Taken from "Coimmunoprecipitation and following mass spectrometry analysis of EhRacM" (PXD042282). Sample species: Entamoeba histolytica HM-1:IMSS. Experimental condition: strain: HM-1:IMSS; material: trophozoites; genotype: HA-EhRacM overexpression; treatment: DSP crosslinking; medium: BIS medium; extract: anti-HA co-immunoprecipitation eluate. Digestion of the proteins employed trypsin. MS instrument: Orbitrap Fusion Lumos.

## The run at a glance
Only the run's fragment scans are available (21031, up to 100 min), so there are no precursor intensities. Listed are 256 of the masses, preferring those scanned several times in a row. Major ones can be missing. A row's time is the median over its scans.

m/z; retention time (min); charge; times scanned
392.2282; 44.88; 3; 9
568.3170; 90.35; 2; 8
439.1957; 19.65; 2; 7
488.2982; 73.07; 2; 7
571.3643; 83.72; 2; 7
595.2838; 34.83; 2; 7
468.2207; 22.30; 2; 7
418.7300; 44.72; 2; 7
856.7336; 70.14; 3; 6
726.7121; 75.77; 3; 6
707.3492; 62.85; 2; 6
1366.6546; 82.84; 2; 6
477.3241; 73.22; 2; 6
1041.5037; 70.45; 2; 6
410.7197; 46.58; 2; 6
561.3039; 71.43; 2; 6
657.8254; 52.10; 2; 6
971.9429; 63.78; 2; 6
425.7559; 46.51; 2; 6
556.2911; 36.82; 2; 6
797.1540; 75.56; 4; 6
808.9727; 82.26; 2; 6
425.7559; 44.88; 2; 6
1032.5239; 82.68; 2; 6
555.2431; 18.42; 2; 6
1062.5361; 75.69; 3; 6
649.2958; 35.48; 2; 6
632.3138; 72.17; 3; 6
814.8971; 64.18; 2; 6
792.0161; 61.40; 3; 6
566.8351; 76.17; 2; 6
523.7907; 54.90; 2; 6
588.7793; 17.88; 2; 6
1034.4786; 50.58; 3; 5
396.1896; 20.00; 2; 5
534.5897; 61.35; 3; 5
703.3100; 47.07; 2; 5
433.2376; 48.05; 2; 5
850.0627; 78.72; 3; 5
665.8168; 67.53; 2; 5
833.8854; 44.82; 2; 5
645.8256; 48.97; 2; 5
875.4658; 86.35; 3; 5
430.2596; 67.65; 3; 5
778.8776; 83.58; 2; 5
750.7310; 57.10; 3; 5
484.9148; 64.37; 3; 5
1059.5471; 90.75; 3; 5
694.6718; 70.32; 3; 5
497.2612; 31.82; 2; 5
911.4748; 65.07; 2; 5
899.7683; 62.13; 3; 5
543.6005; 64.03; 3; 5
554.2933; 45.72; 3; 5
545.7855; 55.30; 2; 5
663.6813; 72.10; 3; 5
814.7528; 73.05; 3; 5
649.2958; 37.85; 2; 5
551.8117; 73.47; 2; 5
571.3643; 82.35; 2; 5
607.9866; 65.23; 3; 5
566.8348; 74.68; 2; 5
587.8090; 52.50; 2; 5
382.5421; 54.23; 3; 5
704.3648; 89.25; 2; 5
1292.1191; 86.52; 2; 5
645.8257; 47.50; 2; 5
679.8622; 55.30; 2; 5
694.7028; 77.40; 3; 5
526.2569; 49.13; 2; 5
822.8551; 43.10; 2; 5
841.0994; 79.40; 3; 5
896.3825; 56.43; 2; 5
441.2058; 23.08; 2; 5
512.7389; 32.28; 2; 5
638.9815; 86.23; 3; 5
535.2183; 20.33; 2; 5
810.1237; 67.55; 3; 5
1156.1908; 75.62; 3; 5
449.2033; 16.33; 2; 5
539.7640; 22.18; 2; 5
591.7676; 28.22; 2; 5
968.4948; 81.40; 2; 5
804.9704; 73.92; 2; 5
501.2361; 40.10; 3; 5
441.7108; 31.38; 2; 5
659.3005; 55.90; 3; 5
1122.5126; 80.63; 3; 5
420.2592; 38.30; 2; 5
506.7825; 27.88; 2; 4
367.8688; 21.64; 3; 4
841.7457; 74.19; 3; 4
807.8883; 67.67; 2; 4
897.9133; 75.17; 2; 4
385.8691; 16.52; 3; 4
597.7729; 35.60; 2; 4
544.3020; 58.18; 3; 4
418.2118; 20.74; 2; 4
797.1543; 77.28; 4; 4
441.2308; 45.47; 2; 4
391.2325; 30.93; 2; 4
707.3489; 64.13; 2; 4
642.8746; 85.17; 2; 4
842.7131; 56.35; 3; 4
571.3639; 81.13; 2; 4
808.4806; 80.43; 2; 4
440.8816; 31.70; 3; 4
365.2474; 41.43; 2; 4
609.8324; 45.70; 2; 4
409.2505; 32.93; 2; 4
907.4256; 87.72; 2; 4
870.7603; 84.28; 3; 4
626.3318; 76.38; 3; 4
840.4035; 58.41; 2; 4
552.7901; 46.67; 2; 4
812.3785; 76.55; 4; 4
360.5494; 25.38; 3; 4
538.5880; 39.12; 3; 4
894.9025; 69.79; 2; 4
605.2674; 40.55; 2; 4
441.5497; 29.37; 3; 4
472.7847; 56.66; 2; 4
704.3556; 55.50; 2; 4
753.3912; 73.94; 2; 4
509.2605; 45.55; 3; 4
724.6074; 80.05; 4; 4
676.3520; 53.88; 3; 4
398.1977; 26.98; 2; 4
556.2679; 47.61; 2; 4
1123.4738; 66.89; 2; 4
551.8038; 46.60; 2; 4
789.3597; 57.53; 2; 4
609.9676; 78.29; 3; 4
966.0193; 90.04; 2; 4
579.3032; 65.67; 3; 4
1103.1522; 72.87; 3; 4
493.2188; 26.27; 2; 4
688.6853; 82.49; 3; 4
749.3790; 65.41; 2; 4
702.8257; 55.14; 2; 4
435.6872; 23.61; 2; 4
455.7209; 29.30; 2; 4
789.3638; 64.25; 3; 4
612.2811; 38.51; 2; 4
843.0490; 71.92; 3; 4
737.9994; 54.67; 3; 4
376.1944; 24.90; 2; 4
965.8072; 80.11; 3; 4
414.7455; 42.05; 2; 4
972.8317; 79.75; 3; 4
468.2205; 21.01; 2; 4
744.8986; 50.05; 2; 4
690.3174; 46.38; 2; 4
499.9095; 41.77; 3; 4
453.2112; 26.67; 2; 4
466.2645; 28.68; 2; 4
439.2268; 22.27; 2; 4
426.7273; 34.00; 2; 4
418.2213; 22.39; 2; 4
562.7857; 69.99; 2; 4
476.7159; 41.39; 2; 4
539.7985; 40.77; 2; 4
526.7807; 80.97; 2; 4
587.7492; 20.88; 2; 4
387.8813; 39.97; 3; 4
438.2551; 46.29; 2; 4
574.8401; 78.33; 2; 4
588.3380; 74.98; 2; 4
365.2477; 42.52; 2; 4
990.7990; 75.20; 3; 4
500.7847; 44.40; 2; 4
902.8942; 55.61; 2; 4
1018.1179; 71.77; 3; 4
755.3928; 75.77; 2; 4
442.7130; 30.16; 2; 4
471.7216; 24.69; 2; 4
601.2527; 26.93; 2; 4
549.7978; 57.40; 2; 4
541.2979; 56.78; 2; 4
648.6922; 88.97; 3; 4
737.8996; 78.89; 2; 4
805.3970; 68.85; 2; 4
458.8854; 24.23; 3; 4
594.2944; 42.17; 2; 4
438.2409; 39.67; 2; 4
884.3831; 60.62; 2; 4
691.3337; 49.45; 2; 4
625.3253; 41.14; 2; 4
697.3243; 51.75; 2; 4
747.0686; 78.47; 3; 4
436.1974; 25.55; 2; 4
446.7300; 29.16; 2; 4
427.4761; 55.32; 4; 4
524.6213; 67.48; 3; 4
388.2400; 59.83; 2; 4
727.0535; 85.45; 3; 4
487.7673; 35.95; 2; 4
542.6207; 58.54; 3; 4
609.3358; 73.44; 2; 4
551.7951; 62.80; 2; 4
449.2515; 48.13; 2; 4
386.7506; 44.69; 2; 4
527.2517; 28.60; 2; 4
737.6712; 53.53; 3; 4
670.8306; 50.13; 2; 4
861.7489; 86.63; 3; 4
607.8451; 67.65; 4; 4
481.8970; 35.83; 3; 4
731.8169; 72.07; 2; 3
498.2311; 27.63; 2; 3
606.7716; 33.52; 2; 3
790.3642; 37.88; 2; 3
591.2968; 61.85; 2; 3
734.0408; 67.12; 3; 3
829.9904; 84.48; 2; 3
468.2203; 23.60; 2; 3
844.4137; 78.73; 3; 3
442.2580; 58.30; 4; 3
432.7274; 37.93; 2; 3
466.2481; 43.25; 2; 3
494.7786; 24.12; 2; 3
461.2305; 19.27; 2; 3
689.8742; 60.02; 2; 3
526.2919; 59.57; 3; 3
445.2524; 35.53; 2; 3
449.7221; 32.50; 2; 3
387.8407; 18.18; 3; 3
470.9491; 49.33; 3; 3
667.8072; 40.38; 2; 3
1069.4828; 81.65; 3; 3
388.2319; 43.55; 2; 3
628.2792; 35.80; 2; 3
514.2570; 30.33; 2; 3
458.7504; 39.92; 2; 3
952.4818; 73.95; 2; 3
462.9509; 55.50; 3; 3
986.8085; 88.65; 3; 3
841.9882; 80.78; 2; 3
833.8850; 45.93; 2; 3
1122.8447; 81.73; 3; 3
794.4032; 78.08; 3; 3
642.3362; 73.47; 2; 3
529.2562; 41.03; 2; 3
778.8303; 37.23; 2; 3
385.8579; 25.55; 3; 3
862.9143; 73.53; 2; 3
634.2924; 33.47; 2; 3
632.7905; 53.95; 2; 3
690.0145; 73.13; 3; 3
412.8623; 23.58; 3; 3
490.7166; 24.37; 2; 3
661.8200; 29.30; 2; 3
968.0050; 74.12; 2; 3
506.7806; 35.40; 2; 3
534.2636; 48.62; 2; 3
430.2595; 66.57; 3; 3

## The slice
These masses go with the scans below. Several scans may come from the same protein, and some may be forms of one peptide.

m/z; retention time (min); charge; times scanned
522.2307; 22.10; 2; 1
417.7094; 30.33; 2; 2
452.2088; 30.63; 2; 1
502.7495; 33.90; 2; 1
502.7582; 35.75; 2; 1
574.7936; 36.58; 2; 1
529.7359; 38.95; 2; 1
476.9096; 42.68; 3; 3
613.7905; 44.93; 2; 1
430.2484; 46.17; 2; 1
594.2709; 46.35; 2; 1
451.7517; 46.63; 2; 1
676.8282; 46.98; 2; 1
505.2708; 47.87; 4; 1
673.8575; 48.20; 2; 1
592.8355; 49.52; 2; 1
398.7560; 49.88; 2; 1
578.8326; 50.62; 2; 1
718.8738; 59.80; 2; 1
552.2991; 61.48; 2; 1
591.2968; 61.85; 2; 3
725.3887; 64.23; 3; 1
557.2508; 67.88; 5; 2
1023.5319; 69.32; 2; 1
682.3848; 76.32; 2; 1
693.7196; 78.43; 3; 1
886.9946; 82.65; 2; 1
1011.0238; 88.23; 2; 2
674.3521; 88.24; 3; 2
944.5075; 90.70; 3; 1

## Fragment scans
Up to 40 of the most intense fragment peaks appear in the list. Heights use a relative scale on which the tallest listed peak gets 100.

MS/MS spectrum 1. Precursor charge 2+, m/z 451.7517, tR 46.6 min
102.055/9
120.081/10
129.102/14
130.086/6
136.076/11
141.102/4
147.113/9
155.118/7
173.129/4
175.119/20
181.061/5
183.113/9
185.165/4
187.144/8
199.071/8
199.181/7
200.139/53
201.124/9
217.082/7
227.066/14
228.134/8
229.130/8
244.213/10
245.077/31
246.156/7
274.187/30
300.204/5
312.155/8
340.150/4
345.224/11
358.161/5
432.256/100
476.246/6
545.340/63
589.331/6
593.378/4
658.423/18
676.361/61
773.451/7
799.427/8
Fragment matches:
175.119: y1 +R
246.156: y2 +A
345.224: y3 +V
432.256: y4 +S
545.340: y5 +I
658.423: y6 +I
773.451: y7 +D
245.077: b2 +ED
358.161: b3 +I
229.130: y2-NH3
227.066: b2-H2O
340.150: b3-H2O
102.055: a1
217.082: a2
173.129: internal IS-CO
183.113: internal IS-H2O
201.124: internal IS
Proposed peptide: EDIISVAR (99%)
Protein: Chaperonin 1 60 kDa (EHI_178570, A0A8U0WP12)

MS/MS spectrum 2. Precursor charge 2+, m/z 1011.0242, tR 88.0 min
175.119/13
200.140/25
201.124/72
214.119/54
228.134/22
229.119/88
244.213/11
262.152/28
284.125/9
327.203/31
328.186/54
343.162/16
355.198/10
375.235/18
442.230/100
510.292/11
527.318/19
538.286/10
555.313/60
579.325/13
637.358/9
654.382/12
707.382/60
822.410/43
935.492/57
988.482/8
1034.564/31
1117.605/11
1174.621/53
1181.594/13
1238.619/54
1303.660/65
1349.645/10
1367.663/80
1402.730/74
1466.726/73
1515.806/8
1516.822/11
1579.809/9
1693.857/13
Fragment matches:
175.119: y1 +R
262.152: y2 +S
375.235: y3 +L
579.325: y5 +GF
707.382: y6 +Q
822.410: y7 +D
935.492: y8 +L
1034.564: y9 +V
1181.594: y10 +M[+15.9949]
1238.619: y11 +G
1367.663: y12 +E
1466.726: y13 +V
1579.809: y14 +I
1693.857: y15 +N
229.119: b2 +DI
328.186: b3 +V
442.230: b4 +N
555.313: b5 +I
654.382: b6 +V
1117.605: y10-CH4SO
1174.621: y11-CH4SO
1303.660: y12-CH4SO
1349.645: y12-H2O
1402.730: y13-CH4SO
1515.806: y14-CH4SO
538.286: b5-NH3
637.358: b6-NH3
201.124: a2
527.318: a5
200.140: internal NI-CO
214.119: internal VN
228.134: internal NI
327.203: internal IVN
1516.822: y14-CH4SO isotope
Proposed peptide: DIVNIVEGM[+15.9949]VLDQGFLSR (99%)
Protein: Chaperonin 1 60 kDa (EHI_178570, A0A8U0WP12)

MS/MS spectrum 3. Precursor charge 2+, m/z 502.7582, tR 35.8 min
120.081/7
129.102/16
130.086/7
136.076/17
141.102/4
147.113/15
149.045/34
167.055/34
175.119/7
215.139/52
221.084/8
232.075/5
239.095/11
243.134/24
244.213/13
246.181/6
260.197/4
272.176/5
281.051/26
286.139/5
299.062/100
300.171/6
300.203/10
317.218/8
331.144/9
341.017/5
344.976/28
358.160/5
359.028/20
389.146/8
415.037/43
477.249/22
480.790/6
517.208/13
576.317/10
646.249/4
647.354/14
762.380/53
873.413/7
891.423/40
Fragment matches:
147.113: y1 +K
246.181: y2 +V
317.218: y3 +A
477.249: y4 +C[+57.0215]
576.317: y5 +V
647.354: y6 +A
762.380: y7 +D
891.423: y8 +E
243.134: b2 +IE
358.160: b3 +D
129.102: y1-H2O
130.086: y1-NH3
873.413: y8-H2O
215.139: a2
286.139: internal DAV
331.144: internal AVC[+57.0215]
Proposed peptide: IEDAVC[+57.0215]AVK (99%)
Protein: Chaperonin 1 60 kDa (EHI_178570, A0A8U0WP12)

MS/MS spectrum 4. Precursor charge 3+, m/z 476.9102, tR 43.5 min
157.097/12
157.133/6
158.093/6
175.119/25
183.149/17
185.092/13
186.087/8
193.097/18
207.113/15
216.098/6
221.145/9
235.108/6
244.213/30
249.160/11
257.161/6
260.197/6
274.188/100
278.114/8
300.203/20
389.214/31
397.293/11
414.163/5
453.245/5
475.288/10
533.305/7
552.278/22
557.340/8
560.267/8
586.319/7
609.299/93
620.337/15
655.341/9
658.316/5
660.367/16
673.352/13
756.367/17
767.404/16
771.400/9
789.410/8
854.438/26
Fragment matches:
175.119: y1 +R
274.188: y2 +V
389.214: y3 +D
552.278: y4 +Y
609.299: y5 +G
756.367: y6 +F
658.316: y12++
586.319: b6
673.352: b7 +S
158.093: y1-NH3
257.161: y2-NH3
655.341: b7-H2O
207.113: internal SF-CO
216.098: internal GTG
235.108: internal SF
Proposed peptide: IKEGTGSFGYDVR (99%)
Protein: Chaperonin 1 60 kDa (EHI_178570, A0A8U0WP12)

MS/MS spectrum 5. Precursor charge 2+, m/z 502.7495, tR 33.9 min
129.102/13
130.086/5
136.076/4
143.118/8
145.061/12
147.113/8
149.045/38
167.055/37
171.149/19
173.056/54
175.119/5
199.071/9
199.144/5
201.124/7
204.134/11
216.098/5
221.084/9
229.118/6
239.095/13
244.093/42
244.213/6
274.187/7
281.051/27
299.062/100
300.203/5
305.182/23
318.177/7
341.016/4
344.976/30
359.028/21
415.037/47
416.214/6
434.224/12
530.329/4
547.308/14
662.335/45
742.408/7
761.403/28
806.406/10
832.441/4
Fragment matches:
147.113: y1 +K
204.134: y2 +G
305.182: y3 +T
434.224: y4 +E
547.308: y5 +I
662.335: y6 +D
761.403: y7 +V
832.441: y8 +A
173.056: b2 +DG
244.093: b3 +A
129.102: y1-H2O
130.086: y1-NH3
416.214: y4-H2O
145.061: a2
216.098: a3
Proposed peptide: DGAVDIETGK (99%)
Protein: Chaperonin 1 60 kDa (EHI_178570, A0A8U0WP12)

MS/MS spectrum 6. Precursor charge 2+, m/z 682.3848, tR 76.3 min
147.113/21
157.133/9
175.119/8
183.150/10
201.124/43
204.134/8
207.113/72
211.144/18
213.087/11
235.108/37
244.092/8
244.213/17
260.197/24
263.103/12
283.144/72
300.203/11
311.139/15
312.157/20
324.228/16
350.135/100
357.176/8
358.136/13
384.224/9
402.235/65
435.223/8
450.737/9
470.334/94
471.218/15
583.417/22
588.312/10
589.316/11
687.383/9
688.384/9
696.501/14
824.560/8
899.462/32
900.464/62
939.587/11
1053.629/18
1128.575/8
Fragment matches:
147.113: y1 +K
260.197: y2 +L
470.334: y4 +PI
583.417: y5 +I
696.501: y6 +I
824.560: y7 +Q
939.587: y8 +D
1053.629: y9 +N
311.139: b2 +YF
283.144: a2
324.228: internal IIP
357.176: internal DQI
358.136: internal NDQ
471.218: internal NDQI
Proposed peptide: YFNDQIIPILK (99%)
Protein: Uncharacterized protein (EHI_008450, C4M0M1)

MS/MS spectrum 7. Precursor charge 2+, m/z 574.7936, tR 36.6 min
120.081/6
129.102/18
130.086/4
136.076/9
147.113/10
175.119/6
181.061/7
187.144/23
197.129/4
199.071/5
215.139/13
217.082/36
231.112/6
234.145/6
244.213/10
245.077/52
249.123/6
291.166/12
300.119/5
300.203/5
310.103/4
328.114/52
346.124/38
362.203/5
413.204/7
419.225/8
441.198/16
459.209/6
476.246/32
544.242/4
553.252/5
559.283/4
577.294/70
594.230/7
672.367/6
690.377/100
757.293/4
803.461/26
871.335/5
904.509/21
Fragment matches:
147.113: y1 +K
234.145: y2 +S
291.166: y3 +G
362.203: y4 +A
419.225: y5 +G
476.246: y6 +G
577.294: y7 +T
690.377: y8 +I
803.461: y9 +I
904.509: y10 +T
245.077: b2 +DE
346.124: b3 +T
459.209: b4 +I
129.102: y1-H2O
130.086: y1-NH3
559.283: y7-H2O
672.367: y8-H2O
328.114: b3-H2O
441.198: b4-H2O
217.082: a2
187.144: internal TI-CO
197.129: internal TI-H2O
215.139: internal TI
Proposed peptide: DETIITGGAGSK (99%)
Protein: Chaperonin 1 60 kDa (EHI_178570, A0A8U0WP12)

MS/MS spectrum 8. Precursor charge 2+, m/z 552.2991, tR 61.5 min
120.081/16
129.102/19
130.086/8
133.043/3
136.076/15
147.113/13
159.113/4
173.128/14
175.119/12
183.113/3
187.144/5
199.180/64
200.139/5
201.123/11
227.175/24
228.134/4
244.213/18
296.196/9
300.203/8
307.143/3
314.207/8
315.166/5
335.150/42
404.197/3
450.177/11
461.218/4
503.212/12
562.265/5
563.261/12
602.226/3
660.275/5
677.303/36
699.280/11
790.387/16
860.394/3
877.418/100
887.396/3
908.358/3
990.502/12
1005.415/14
Fragment matches:
175.119: y1 +R
335.150: y2 +C[+57.0215]
450.177: y3 +D
563.261: y4 +I
677.303: y5 +N
790.387: y6 +L
877.418: y7 +S
990.502: y8 +L
227.175: b2 +LL
314.207: b3 +S
660.275: y5-NH3
860.394: y7-NH3
296.196: b3-H2O
199.180: a2
173.128: internal LS-CO
183.113: internal LS-H2O
200.139: internal LN-CO
201.123: internal LS
228.134: internal LN
315.166: internal SLN
133.043: imm. C(cam)
Proposed peptide: LLSLNIDC[+57.0215]R (99%)
Protein: Chaperonin 1 60 kDa (EHI_178570, A0A8U0WP12)

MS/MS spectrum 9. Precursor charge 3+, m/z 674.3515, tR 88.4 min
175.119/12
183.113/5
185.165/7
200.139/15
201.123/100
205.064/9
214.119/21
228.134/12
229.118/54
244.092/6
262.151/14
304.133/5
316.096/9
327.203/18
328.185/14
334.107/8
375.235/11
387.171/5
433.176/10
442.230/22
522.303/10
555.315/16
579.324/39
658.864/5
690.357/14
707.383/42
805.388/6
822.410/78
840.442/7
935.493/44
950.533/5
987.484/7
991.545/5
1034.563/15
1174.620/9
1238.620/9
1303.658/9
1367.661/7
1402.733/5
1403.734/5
The same neutral mass as scan 2, at another charge and at about the same time. The peaks in common include that scan's y3, y5, y6, y7, y8, y9, y11 and y12.
Fragment matches:
175.119: y1 +R
262.151: y2 +S
375.235: y3 +L
522.303: y4 +F
579.324: y5 +G
707.383: y6 +Q
822.410: y7 +D
935.493: y8 +L
1034.563: y9 +V
1238.620: y11 +GM[+15.9949]
1367.661: y12 +E
229.118: b2 +DI
328.185: b3 +V
442.230: b4 +N
555.315: b5 +I
840.442: b8 +VEG
987.484: b9 +M[+15.9949]
690.357: y6-NH3
805.388: y7-NH3
1174.620: y11-CH4SO
1303.658: y12-CH4SO
1402.733: y13-CH4SO
201.123: a2
200.139: internal NI-CO
205.064: internal GM[+15.9949]
214.119: internal VN
228.134: internal NI
244.092: internal DQ
304.133: internal GM[+15.9949]V
316.096: internal EGM[+15.9949]-H2O
327.203: internal IVN
334.107: internal EGM[+15.9949]
433.176: internal VEGM[+15.9949]
1403.734: y13-CH4SO isotope
Proposed peptide: DIVNIVEGM[+15.9949]VLDQGFLSR (99%)
Protein: Chaperonin 1 60 kDa (EHI_178570, A0A8U0WP12)

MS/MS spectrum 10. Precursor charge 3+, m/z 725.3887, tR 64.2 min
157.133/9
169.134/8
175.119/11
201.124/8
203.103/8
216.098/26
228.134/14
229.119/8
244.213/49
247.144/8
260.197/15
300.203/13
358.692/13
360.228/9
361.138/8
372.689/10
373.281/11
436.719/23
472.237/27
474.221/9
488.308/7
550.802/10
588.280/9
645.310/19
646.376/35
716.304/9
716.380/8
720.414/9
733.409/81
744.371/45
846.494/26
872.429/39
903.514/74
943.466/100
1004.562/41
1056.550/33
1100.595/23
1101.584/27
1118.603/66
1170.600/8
Fragment matches:
260.197: y2 +LK
373.281: y3 +L
488.308: y4 +D
646.376: y6 +GT
733.409: y7 +S
846.494: y8 +L
903.514: y9 +G
1004.562: y10 +T
1118.603: y11 +N
588.280: b5
744.371: b7 +GV
372.689: b7++
872.429: b8 +Q
436.719: b8++
943.466: b9 +A
472.237: b9++
1056.550: b10 +I
1170.600: b11 +N
716.380: y7-NH3
358.692: y7-NH3++
1100.595: y11-H2O
1101.584: y11-NH3
550.802: y11-H2O++
201.124: internal LS
216.098: internal NT
228.134: internal VQ
229.119: internal DL
Proposed peptide: KVAC[+57.0215]EGVQAINTGLSGTDLLK (99%)
Protein: Chaperonin 1 60 kDa (EHI_178570, A0A8U0WP12)

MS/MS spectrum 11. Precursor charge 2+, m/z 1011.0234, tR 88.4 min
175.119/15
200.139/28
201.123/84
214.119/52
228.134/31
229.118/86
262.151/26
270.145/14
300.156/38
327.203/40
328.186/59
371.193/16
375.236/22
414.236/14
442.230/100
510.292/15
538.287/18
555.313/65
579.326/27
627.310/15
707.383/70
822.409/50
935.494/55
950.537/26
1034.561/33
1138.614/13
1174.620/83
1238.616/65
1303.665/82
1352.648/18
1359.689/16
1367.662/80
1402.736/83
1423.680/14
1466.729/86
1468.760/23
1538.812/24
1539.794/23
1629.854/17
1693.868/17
Same neutral mass as scan 9, in a different charge state and at about the same time. The peaks in common include scan 9's y3, y5, y6, y7, y8, y9, y11 and y12.
Fragment matches:
175.119: y1 +R
262.151: y2 +S
375.236: y3 +L
579.326: y5 +GF
707.383: y6 +Q
822.409: y7 +D
935.494: y8 +L
1034.561: y9 +V
1238.616: y11 +GM[+15.9949]
1367.662: y12 +E
1466.729: y13 +V
1693.868: y15 +NI
229.118: b2 +DI
328.186: b3 +V
442.230: b4 +N
555.313: b5 +I
1174.620: y11-CH4SO
1303.665: y12-CH4SO
1402.736: y13-CH4SO
1629.854: y15-CH4SO
538.287: b5-NH3
201.123: a2
414.236: a4
200.139: internal NI-CO
214.119: internal VN
228.134: internal NI
327.203: internal IVN
Proposed peptide: DIVNIVEGM[+15.9949]VLDQGFLSR (99%)
Protein: Chaperonin 1 60 kDa (EHI_178570, A0A8U0WP12)
Apparently also in the isolation window: IPATVAETVSTPLLGFFEK [z=2] - y5 627.310, y8 950.537, y10 1138.614, y14 1538.812

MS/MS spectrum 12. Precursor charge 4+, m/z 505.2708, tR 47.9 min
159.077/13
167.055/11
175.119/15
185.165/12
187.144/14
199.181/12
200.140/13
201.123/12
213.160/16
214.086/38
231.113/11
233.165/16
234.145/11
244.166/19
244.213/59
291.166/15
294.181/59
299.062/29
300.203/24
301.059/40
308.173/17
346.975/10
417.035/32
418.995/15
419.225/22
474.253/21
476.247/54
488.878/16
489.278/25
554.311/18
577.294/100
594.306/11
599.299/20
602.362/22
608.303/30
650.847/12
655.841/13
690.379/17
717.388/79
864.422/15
Relative to scan 7, this peptide measures about 869.48 Da heavier. Recurring here: scan 7's y2, y3, y5, y6, y7 and y8.
Fragment matches:
234.145: y2 +SK
291.166: y3 +G
419.225: y5 +GA
476.247: y6 +G
577.294: y7 +T
690.379: y8 +I
308.173: b3 +IGH
554.311: b5 +FV
608.303: b11++
599.299: b11-H2O++
655.841: b12-H2O++
Proposed peptide: IGHFVSTKDETIITGGAGSK (90%)
Protein: Chaperonin 1 60 kDa (EHI_178570, A0A8U0WP12)
Apparently also in the isolation window: FM[+15.9949]DLSINR [z=2] - y1 175.119, y4 489.278, y5 602.362, y6 717.388, y7 864.422

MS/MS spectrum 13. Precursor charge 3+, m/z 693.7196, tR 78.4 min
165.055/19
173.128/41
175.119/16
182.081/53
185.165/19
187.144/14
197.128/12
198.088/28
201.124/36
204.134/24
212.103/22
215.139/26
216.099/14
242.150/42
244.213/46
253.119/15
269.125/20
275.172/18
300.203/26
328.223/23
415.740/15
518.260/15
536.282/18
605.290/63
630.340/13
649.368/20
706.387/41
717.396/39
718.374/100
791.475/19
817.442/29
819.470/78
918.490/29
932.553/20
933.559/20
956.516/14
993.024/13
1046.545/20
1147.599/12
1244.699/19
Fragment matches:
204.134: y2 +GK
275.172: y3 +A
518.260: y5 +NE
605.290: y6 +S
718.374: y7 +I
817.442: y8 +V
918.490: y9 +T
1046.545: y11 +GA
1147.599: y12 +T
536.282: b5
649.368: b6 +I
706.387: b7 +G
819.470: b8 +I
932.553: b9 +I
1244.699: b13-H2O
791.475: a8
173.128: internal TV-CO
187.144: internal IT-CO
197.128: internal IT-H2O
201.124: internal TV
215.139: internal IT
328.223: internal IIT
933.559: b9 isotope
Proposed peptide: GILHDIGIITGATVISNEAGK (99%)
Protein: Chaperonin 1 60 kDa (EHI_178570, A0A8U0WP12)

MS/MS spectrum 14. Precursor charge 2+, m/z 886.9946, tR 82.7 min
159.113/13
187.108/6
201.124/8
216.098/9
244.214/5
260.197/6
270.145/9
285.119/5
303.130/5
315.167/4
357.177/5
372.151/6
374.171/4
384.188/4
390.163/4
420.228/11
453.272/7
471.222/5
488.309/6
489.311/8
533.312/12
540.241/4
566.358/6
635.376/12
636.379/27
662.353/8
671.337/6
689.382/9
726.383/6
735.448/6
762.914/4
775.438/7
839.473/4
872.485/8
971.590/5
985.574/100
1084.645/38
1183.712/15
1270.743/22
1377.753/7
Fragment matches:
260.197: y2 +LK
420.228: y3 +C[+57.0215]
533.312: y4 +L
662.353: y5 +E
775.438: y6 +L
985.574: y8 +PL
1084.645: y9 +V
1183.712: y10 +V
1270.743: y11 +S
201.124: b2 +LS
270.145: b3-H2O
357.177: b4-H2O
671.337: b7-H2O
159.113: internal SV-CO
187.108: internal SV
216.098: internal SQ
285.119: internal SSQ-H2O
303.130: internal SSQ
315.167: internal QSV
390.163: internal SSSQ
453.272: internal PLLE
566.358: internal PLLEL
726.383: internal PLLELC[+57.0215]
Proposed peptide: LSSSQSVVPLLELC[+57.0215]LK (99%)
Protein: Chaperonin 1 60 kDa (EHI_178570, A0A8U0WP12)

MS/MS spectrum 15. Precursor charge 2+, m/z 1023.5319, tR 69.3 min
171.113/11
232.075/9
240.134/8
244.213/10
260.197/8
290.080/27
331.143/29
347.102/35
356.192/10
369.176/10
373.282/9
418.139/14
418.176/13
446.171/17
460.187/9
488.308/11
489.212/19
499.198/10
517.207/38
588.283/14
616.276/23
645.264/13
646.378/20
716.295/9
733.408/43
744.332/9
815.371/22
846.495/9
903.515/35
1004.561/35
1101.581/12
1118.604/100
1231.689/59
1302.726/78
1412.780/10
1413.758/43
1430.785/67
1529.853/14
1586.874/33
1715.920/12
Compared with scan 10, the neutral mass is about 128.10 Da lighter. Recurring here: that scan's y3, y4, y6, y7, y8, y9, y10 and y11. Shifted by that mass: scan 10's b5 to 460.187 (b4 here), b7 to 616.276 (b6 here), b8 to 744.332 (b7 here), b9 to 815.371 (b8 here).
Fragment matches:
260.197: y2 +LK
373.282: y3 +L
488.308: y4 +D
646.378: y6 +GT
733.408: y7 +S
846.495: y8 +L
903.515: y9 +G
1004.561: y10 +T
1118.604: y11 +N
1231.689: y12 +I
1302.726: y13 +A
1430.785: y14 +Q
1529.853: y15 +V
1586.874: y16 +G
1715.920: y17 +E
171.113: b2 +VA
331.143: b3 +C[+57.0215]
460.187: b4 +E
517.207: b5 +G
616.276: b6 +V
744.332: b7 +Q
815.371: b8 +A
1101.581: y11-NH3
1412.780: y14-H2O
1413.758: y14-NH3
499.198: b5-H2O
489.212: a5
588.283: a6
232.075: internal AC[+57.0215]
290.080: internal C[+57.0215]E
347.102: internal C[+57.0215]EG
356.192: internal GVQA
418.139: internal AC[+57.0215]EG
446.171: internal C[+57.0215]EGV
Proposed peptide: VAC[+57.0215]EGVQAINTGLSGTDLLK (99%)
Protein: Chaperonin 1 60 kDa (EHI_178570, A0A8U0WP12)

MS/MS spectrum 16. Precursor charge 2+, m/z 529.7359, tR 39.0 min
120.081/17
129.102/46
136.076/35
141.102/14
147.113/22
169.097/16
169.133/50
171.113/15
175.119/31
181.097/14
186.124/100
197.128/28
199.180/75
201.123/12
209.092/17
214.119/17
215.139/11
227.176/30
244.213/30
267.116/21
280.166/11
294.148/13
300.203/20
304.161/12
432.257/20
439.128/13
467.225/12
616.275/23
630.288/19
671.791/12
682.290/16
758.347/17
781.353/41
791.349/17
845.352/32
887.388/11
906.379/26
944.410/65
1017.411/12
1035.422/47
Fragment matches:
147.113: y1 +K
294.148: y2 +M[+15.9949]
682.290: y5 +C[+57.0215]DL
845.352: y6 +Y
214.119: b2 +NV
129.102: y1-H2O
781.353: y6-CH4SO
186.124: a2
439.128: internal YC[+57.0215]D
136.076: imm. Y
Proposed peptide: NVYC[+57.0215]DLM[+15.9949]K (99%)
Protein: Chaperonin 1 60 kDa (EHI_178570, A0A8U0WP12)
Apparently also in the isolation window: IGEQYYER [z=2] - b2 171.113, y1 175.119, y2 304.161, y3 467.225, y4 630.288, y5 758.347, y6 887.388, y7 944.410

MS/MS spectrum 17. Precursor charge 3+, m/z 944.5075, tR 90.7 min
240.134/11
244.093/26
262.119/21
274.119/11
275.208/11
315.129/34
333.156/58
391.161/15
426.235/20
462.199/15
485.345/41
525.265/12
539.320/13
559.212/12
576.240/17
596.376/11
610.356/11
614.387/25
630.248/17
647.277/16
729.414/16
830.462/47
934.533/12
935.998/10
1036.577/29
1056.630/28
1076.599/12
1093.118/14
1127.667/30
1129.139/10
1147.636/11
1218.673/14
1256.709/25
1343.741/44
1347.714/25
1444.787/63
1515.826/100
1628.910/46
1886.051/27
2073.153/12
Fragment matches:
275.208: y2 +KK
485.345: y4 +PI
614.387: y5 +E
729.414: y6 +D
830.462: y7 +T
1056.630: y9 +LI
1127.667: y10 +A
1256.709: y11 +E
1343.741: y12 +S
1444.787: y13 +T
1515.826: y14 +A
1628.910: y15 +I
1886.051: y18 +GSL
1036.577: y20++ +SV
1093.118: y21++ +I
333.156: b3 +NAF
576.240: b5 +NE
647.277: b6 +A
596.376: y5-H2O
559.212: b5-NH3
630.248: b6-NH3
244.093: internal NE
262.119: internal FN
315.129: internal NEA
391.161: internal FNE
462.199: internal AFNE
Proposed peptide: NAFNEAISVGSLIATSEALITDEPIKK (98%)
Protein: Chaperonin 1 60 kDa (EHI_178570, A0A8U0WP12)
Apparently also in the isolation window: QSINVEAAFLELAQDIK [z=2] - y9 1076.599, y10 1147.636, y11 1218.673, y12 1347.714

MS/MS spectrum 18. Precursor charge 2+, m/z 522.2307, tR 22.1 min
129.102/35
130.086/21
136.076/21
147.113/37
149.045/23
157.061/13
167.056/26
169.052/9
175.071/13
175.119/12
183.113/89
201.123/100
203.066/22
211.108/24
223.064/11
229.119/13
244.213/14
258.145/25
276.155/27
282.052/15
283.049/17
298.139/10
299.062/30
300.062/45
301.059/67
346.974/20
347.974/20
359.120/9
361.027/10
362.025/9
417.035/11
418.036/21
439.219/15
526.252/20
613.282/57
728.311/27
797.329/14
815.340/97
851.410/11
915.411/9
Fragment matches:
147.113: y1 +K
276.155: y2 +E
439.219: y3 +Y
526.252: y4 +S
613.282: y5 +S
728.311: y6 +D
815.340: y7 +S
229.119: b2 +EV
129.102: y1-H2O
130.086: y1-NH3
258.145: y2-H2O
797.329: y7-H2O
211.108: b2-H2O
298.139: b3-H2O
201.123: a2
157.061: internal SS-H2O
175.071: internal SS
203.066: internal SD
136.076: imm. Y
Proposed peptide: EVSDSSYEK (99%)
Protein: Chaperonin 1 60 kDa (EHI_178570, A0A8U0WP12)

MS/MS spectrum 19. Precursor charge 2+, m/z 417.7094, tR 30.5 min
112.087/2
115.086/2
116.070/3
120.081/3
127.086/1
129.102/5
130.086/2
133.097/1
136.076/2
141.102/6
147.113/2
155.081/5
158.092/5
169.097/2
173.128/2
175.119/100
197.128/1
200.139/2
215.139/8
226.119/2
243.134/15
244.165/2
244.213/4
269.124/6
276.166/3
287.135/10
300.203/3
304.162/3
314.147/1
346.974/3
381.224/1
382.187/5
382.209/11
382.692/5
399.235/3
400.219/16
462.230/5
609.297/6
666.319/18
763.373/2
Fragment matches:
175.119: y1 +R
276.166: y2 +T
462.230: y4 +GE
609.297: y5 +F
666.319: y6 +G
763.373: y7 +P
382.187: y7++
169.097: b2 +AP
226.119: b3 +G
158.092: y1-NH3
141.102: a2
127.086: internal PG-CO
155.081: internal PG
112.087: imm. R-NH3
120.081: imm. F
Proposed peptide: APGFGETR (99%)
Protein: Chaperonin 1 60 kDa (EHI_178570, A0A8U0WP12)

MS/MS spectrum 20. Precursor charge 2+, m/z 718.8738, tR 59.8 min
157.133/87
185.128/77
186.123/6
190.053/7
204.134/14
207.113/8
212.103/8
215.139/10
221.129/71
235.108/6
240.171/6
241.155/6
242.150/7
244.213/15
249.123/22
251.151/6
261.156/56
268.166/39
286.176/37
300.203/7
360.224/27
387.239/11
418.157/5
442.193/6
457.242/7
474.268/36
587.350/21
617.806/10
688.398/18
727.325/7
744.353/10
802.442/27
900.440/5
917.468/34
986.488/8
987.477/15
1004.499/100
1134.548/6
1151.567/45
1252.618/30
Fragment matches:
204.134: y2 +GK
261.156: y3 +G
360.224: y4 +V
474.268: y5 +N
587.350: y6 +L
688.398: y7 +T
802.442: y8 +N
917.468: y9 +D
1004.499: y10 +S
1151.567: y11 +F
1252.618: y12 +T
185.128: b2 +AL
286.176: b3 +T
186.123: y2-H2O
457.242: y5-NH3
900.440: y9-NH3
986.488: y10-H2O
987.477: y10-NH3
1134.548: y11-NH3
617.806: y12-H2O++
268.166: b3-H2O
157.133: a2
207.113: internal FS-CO
215.139: internal LT
221.129: internal TF-CO
235.108: internal FS
249.123: internal TF
418.157: internal SDNT
Proposed peptide: ALTFSDNTLNVGGK (99%)
Protein: Chaperonin 1 60 kDa (EHI_178570, A0A8U0WP12)

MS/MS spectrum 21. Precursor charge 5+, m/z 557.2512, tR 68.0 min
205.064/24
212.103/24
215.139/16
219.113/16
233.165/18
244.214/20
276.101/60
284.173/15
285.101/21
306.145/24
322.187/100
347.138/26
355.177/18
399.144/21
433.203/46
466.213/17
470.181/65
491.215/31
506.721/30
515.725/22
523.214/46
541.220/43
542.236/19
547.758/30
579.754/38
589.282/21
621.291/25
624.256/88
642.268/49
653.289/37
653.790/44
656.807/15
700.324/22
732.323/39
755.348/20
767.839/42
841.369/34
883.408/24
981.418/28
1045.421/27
Fragment matches:
433.203: y3 +EER
653.790: y10++
Proposed peptide: INGIERSDDDDFVEETEEQKEER (40%)
Protein: Leucine-rich repeat containing protein (EHI_026200, C4M5V8), if the peptide is right

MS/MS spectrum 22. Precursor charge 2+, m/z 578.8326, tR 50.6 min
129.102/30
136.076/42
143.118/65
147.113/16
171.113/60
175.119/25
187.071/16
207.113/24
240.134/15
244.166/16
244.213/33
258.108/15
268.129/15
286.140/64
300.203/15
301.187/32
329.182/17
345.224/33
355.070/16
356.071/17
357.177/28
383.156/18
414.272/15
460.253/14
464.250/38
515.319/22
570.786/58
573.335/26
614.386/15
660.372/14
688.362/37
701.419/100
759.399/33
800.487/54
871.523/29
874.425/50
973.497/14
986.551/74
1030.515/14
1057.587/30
Fragment matches:
147.113: y1 +K
244.166: y2 +P
301.187: y3 +G
414.272: y4 +L
515.319: y5 +T
614.386: y6 +V
701.419: y7 +S
800.487: y8 +V
871.523: y9 +A
986.551: y10 +D
1057.587: y11 +A
171.113: b2 +VA
286.140: b3 +D
357.177: b4 +A
129.102: y1-H2O
268.129: b3-H2O
143.118: a2
329.182: a4
187.071: internal AD
258.108: internal ADA
Proposed peptide: VADAVSVTLGPK (99%)
Protein: Chaperonin 1 60 kDa (EHI_178570, A0A8U0WP12)

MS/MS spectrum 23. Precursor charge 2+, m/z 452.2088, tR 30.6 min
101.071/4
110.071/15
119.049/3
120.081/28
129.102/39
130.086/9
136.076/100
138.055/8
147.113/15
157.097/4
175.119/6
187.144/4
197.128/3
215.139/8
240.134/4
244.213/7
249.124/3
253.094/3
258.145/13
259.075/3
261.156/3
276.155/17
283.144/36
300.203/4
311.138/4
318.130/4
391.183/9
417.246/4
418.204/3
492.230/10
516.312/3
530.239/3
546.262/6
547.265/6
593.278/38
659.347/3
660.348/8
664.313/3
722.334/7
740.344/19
Fragment matches:
147.113: y1 +K
276.155: y2 +E
391.183: y3 +D
492.230: y4 +T
593.278: y5 +T
740.344: y6 +F
311.138: b2 +YF
129.102: y1-H2O
130.086: y1-NH3
258.145: y2-H2O
722.334: y6-H2O
283.144: a2
249.124: internal FT
318.130: internal TTD
120.081: imm. F
136.076: imm. Y
Proposed peptide: YFTTDEK (99%)
Protein: Chaperonin 1 60 kDa (EHI_178570, A0A8U0WP12)

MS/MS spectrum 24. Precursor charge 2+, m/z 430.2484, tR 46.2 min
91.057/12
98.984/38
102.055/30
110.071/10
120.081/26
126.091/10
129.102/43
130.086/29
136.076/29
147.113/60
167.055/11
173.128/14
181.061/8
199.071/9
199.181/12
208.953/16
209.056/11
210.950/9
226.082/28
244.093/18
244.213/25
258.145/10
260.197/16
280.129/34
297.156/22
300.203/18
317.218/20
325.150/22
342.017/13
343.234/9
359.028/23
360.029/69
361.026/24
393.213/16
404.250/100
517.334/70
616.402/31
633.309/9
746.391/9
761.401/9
Fragment matches:
147.113: y1 +K
260.197: y2 +I
317.218: y3 +G
404.250: y4 +S
517.334: y5 +L
616.402: y6 +V
244.093: b2 +EN
129.102: y1-H2O
130.086: y1-NH3
226.082: b2-H2O
325.150: b3-H2O
102.055: a1
258.145: internal LSG
Proposed peptide: ENVLSGIK (99%)
Protein: Chaperonin 1 60 kDa (EHI_178570, A0A8U0WP12)

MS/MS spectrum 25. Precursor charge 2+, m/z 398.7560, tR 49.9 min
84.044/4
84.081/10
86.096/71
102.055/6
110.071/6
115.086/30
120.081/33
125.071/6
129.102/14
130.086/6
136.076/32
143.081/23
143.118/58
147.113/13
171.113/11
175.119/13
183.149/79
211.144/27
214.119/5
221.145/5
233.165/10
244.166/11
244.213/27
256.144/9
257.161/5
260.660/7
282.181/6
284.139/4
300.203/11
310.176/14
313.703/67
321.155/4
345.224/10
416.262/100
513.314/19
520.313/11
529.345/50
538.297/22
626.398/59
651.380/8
Fragment matches:
175.119: y1 +R
345.224: y3 +AV
416.262: y4 +A
529.345: y5 +I
626.398: y6 +P
313.703: y6++
171.113: b2 +GL
257.161: y2-NH3
143.118: a2
115.086: internal AA-CO
143.081: internal AA
183.149: internal LP-CO
211.144: internal LP
282.181: internal PIA
86.096: imm. L/I
Proposed peptide: GLPIAAVR (99%)
Protein: Chaperonin 1 60 kDa (EHI_178570, A0A8U0WP12)

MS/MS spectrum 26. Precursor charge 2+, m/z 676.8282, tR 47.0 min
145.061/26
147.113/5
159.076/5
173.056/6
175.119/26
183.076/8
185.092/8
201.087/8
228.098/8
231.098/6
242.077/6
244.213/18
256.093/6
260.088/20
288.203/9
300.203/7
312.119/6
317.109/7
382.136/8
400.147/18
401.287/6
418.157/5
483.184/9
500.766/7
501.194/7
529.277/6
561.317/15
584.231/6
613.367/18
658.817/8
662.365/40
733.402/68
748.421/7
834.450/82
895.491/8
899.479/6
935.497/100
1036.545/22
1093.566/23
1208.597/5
Fragment matches:
175.119: y1 +R
288.203: y2 +L
401.287: y3 +L
561.317: y4 +C[+57.0215]
662.365: y5 +T
733.402: y6 +A
834.450: y7 +T
935.497: y8 +T
1036.545: y9 +T
1093.566: y10 +G
1208.597: y11 +D
145.061: b2 +SG
260.088: b3 +D
317.109: b4 +G
418.157: b5 +T
242.077: b3-H2O
400.147: b5-H2O
501.194: b6-H2O
159.076: internal GT
173.056: internal GD
Proposed peptide: SGDGTTTATC[+57.0215]LLR (99%)
Protein: Chaperonin 1 60 kDa (EHI_178570, A0A8U0WP12)

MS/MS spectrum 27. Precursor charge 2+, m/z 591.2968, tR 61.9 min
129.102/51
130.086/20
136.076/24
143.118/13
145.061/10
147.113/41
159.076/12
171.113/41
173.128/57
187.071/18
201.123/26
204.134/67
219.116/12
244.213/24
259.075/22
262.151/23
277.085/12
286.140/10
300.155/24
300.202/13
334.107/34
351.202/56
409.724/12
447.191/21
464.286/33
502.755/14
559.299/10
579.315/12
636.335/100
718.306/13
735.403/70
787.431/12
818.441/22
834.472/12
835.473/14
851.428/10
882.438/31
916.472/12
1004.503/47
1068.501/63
Fragment matches:
147.113: y1 +K
204.134: y2 +G
351.202: y3 +F
464.286: y4 +I
579.315: y5 +D
636.335: y6 +G
735.403: y7 +V
882.438: y8 +M[+15.9949]
1068.501: y10 +GE
171.113: b2 +IG
300.155: b3 +E
447.191: b4 +M[+15.9949]
718.306: b7 +VGD
129.102: y1-H2O
130.086: y1-NH3
818.441: y8-CH4SO
1004.503: y10-CH4SO
143.118: a2
559.299: prec-CH4SO++
159.076: internal GE-CO
187.071: internal GE
259.075: internal EM[+15.9949]-H2O
277.085: internal EM[+15.9949]
286.140: internal GDI
334.107: internal GEM[+15.9949]
Proposed peptide: IGEM[+15.9949]VGDIFGK (99%)
Protein: Chaperonin 1 60 kDa (EHI_178570, A0A8U0WP12)

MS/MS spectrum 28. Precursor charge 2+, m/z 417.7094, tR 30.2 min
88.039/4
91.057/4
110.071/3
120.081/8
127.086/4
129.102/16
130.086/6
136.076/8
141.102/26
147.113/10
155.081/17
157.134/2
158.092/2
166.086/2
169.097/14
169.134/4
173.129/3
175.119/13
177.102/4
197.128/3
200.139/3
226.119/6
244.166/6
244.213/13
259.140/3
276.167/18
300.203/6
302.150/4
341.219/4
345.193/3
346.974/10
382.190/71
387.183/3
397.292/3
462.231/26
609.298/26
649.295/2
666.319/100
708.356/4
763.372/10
The same precursor as scan 19 and at about the same time. The peaks in common include that scan's b3, y1, y2, y4, y5, y6, y7 and y7++.
Fragment matches:
175.119: y1 +R
276.167: y2 +T
462.231: y4 +GE
609.298: y5 +F
666.319: y6 +G
763.372: y7 +P
382.190: y7++
169.097: b2 +AP
226.119: b3 +G
158.092: y1-NH3
259.140: y2-NH3
649.295: y6-NH3
141.102: a2
127.086: internal PG-CO
155.081: internal PG
302.150: internal PGF
120.081: imm. F
Proposed peptide: APGFGETR (99%)
Protein: Chaperonin 1 60 kDa (EHI_178570, A0A8U0WP12)

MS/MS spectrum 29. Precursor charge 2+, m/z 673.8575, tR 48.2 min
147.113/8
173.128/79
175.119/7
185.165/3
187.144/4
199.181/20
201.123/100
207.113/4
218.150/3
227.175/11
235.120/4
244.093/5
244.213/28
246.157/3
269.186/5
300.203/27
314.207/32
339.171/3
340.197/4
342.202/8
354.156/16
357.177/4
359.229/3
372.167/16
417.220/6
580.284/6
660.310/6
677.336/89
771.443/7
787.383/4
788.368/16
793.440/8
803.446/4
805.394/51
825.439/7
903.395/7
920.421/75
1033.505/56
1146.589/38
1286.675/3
Fragment matches:
175.119: y1 +R
246.157: y2 +A
417.220: y4 +GN
580.284: y5 +Y
677.336: y6 +P
339.171: y6++
805.394: y7 +Q
920.421: y8 +D
1033.505: y9 +I
1146.589: y10 +I
201.123: b2 +TV
314.207: b3 +I
660.310: y6-NH3
788.368: y7-NH3
903.395: y8-NH3
173.128: a2
199.181: internal II-CO
227.175: internal II
244.093: internal DQ
342.202: internal IID
357.177: internal IDQ
Proposed peptide: TVIIDQPYGNAR (99%)
Protein: Chaperonin 1 60 kDa (EHI_178570, A0A8U0WP12)

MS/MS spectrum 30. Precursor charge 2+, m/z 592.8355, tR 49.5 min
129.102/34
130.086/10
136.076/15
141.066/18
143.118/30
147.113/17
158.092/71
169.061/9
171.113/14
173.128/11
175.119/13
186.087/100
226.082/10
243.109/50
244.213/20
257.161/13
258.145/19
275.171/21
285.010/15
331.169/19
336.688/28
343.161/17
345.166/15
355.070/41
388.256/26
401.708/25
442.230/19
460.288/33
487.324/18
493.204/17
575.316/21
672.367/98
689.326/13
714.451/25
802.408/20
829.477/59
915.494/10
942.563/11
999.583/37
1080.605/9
Fragment matches:
147.113: y1 +K
275.171: y2 +Q
388.256: y3 +I
487.324: y4 +V
714.451: y7 +GGI
829.477: y8 +D
942.563: y9 +I
999.583: y10 +G
186.087: b2 +NA
243.109: b3 +G
129.102: y1-H2O
130.086: y1-NH3
257.161: y2-H2O
258.145: y2-NH3
169.061: b2-NH3
226.082: b3-NH3
158.092: a2
143.118: internal GI-CO
171.113: internal GI
343.161: internal GIDG
Proposed peptide: NAGIDGGIVIQK (99%)
Protein: Chaperonin 1 60 kDa (EHI_178570, A0A8U0WP12)

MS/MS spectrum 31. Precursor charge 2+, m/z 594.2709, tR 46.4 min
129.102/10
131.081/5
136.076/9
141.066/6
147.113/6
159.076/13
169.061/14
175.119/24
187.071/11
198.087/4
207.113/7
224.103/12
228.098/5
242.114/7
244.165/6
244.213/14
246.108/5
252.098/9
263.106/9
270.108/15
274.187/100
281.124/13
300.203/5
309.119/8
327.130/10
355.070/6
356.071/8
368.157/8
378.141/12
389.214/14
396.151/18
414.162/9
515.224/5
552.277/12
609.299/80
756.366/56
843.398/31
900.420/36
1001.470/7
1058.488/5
Relative to scan 4, this peptide measures about 241.18 Da lighter. The peaks in common include scan 4's y1, y2, y3, y4, y5 and y6.
Fragment matches:
175.119: y1 +R
274.187: y2 +V
389.214: y3 +D
552.277: y4 +Y
609.299: y5 +G
756.366: y6 +F
843.398: y7 +S
900.420: y8 +G
1001.470: y9 +T
1058.488: y10 +G
187.071: b2 +EG
169.061: b2-H2O
270.108: b3-H2O
327.130: b4-H2O
414.162: b5-H2O
159.076: a2
228.098: internal TGS-H2O
246.108: internal TGS
136.076: imm. Y
Proposed peptide: EGTGSFGYDVR (99%)
Protein: Chaperonin 1 60 kDa (EHI_178570, A0A8U0WP12)

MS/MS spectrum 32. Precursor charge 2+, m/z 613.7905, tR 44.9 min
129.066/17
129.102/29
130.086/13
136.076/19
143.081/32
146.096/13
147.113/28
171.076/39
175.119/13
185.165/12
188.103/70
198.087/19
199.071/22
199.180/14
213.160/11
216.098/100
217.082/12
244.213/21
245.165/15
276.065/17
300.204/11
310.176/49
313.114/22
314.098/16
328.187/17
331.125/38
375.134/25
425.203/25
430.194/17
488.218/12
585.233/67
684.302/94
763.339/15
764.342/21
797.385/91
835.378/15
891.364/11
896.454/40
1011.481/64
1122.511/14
Fragment matches:
147.113: y1 +K
310.176: y2 +Y
425.203: y3 +D
585.233: y4 +C[+57.0215]
684.302: y5 +V
797.385: y6 +I
896.454: y7 +V
1011.481: y8 +D
216.098: b2 +NT
331.125: b3 +D
430.194: b4 +V
129.102: y1-H2O
130.086: y1-NH3
198.087: b2-H2O
199.071: b2-NH3
313.114: b3-H2O
314.098: b3-NH3
188.103: a2
185.165: internal VI-CO
213.160: internal VI
217.082: internal TD
276.065: internal C[+57.0215]D
328.187: internal DVI
375.134: internal VC[+57.0215]D
488.218: internal IVC[+57.0215]D
136.076: imm. Y
Proposed peptide: NTDVIVC[+57.0215]DYK (99%)
Protein: Chaperonin 1 60 kDa (EHI_178570, A0A8U0WP12)

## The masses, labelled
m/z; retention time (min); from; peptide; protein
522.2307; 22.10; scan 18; EVSDSSYEK; Chaperonin 1 60 kDa (A0A8U0WP12)
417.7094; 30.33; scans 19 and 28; APGFGETR; Chaperonin 1 60 kDa (A0A8U0WP12)
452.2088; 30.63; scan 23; YFTTDEK; Chaperonin 1 60 kDa (A0A8U0WP12)
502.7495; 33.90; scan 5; DGAVDIETGK; Chaperonin 1 60 kDa (A0A8U0WP12)
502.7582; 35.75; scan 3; IEDAVC[+57.0215]AVK; Chaperonin 1 60 kDa (A0A8U0WP12)
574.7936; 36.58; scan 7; DETIITGGAGSK; Chaperonin 1 60 kDa (A0A8U0WP12)
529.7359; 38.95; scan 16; NVYC[+57.0215]DLM[+15.9949]K; Chaperonin 1 60 kDa (A0A8U0WP12)
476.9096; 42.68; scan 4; IKEGTGSFGYDVR; Chaperonin 1 60 kDa (A0A8U0WP12)
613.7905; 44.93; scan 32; NTDVIVC[+57.0215]DYK; Chaperonin 1 60 kDa (A0A8U0WP12)
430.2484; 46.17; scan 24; ENVLSGIK; Chaperonin 1 60 kDa (A0A8U0WP12)
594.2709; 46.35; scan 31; EGTGSFGYDVR; Chaperonin 1 60 kDa (A0A8U0WP12)
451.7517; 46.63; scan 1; EDIISVAR; Chaperonin 1 60 kDa (A0A8U0WP12)
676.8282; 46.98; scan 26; SGDGTTTATC[+57.0215]LLR; Chaperonin 1 60 kDa (A0A8U0WP12)
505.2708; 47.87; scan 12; IGHFVSTKDETIITGGAGSK; Chaperonin 1 60 kDa (A0A8U0WP12)
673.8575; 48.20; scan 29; TVIIDQPYGNAR; Chaperonin 1 60 kDa (A0A8U0WP12)
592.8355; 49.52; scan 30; NAGIDGGIVIQK; Chaperonin 1 60 kDa (A0A8U0WP12)
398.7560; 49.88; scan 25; GLPIAAVR; Chaperonin 1 60 kDa (A0A8U0WP12)
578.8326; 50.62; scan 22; VADAVSVTLGPK; Chaperonin 1 60 kDa (A0A8U0WP12)
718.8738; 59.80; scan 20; ALTFSDNTLNVGGK; Chaperonin 1 60 kDa (A0A8U0WP12)
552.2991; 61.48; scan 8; LLSLNIDC[+57.0215]R; Chaperonin 1 60 kDa (A0A8U0WP12)
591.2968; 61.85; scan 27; IGEM[+15.9949]VGDIFGK; Chaperonin 1 60 kDa (A0A8U0WP12)
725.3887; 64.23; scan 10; KVAC[+57.0215]EGVQAINTGLSGTDLLK; Chaperonin 1 60 kDa (A0A8U0WP12)
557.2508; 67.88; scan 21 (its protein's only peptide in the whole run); INGIERSDDDDFVEETEEQKEER (only a guess); Leucine-rich repeat containing protein (C4M5V8), if the peptide is right (rests on one peptide)
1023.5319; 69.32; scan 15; VAC[+57.0215]EGVQAINTGLSGTDLLK; Chaperonin 1 60 kDa (A0A8U0WP12)
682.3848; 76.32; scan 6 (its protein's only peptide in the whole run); YFNDQIIPILK; Uncharacterized protein (C4M0M1) (rests on one peptide)
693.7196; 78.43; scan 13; GILHDIGIITGATVISNEAGK; Chaperonin 1 60 kDa (A0A8U0WP12)
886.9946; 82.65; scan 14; LSSSQSVVPLLELC[+57.0215]LK; Chaperonin 1 60 kDa (A0A8U0WP12)
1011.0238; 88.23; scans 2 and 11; DIVNIVEGM[+15.9949]VLDQGFLSR; Chaperonin 1 60 kDa (A0A8U0WP12)
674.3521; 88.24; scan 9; DIVNIVEGM[+15.9949]VLDQGFLSR; Chaperonin 1 60 kDa (A0A8U0WP12)
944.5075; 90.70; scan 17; NAFNEAISVGSLIATSEALITDEPIKK; Chaperonin 1 60 kDa (A0A8U0WP12)

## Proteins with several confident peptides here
- Scans 1, 2, 3, 4, 5, 7, 8, 9, 10, 11, 12, 13, 14, 15, 16, 17, 18, 19, 20, 22, 23, 24, 25, 26, 27, 28, 29, 30, 31 and 32: 27 peptides of Chaperonin 1 60 kDa (EHI_178570, A0A8U0WP12). These scans cover residues 12-28, 30-41, 44-55, 66-79, 92-125, 148-155, 164-174, 178-187, 191-215, 223-248, 275-290, 292-312, 325-344, 359-367, 401-409, 462-486, 488-495 and 507-533 of its 536 residues.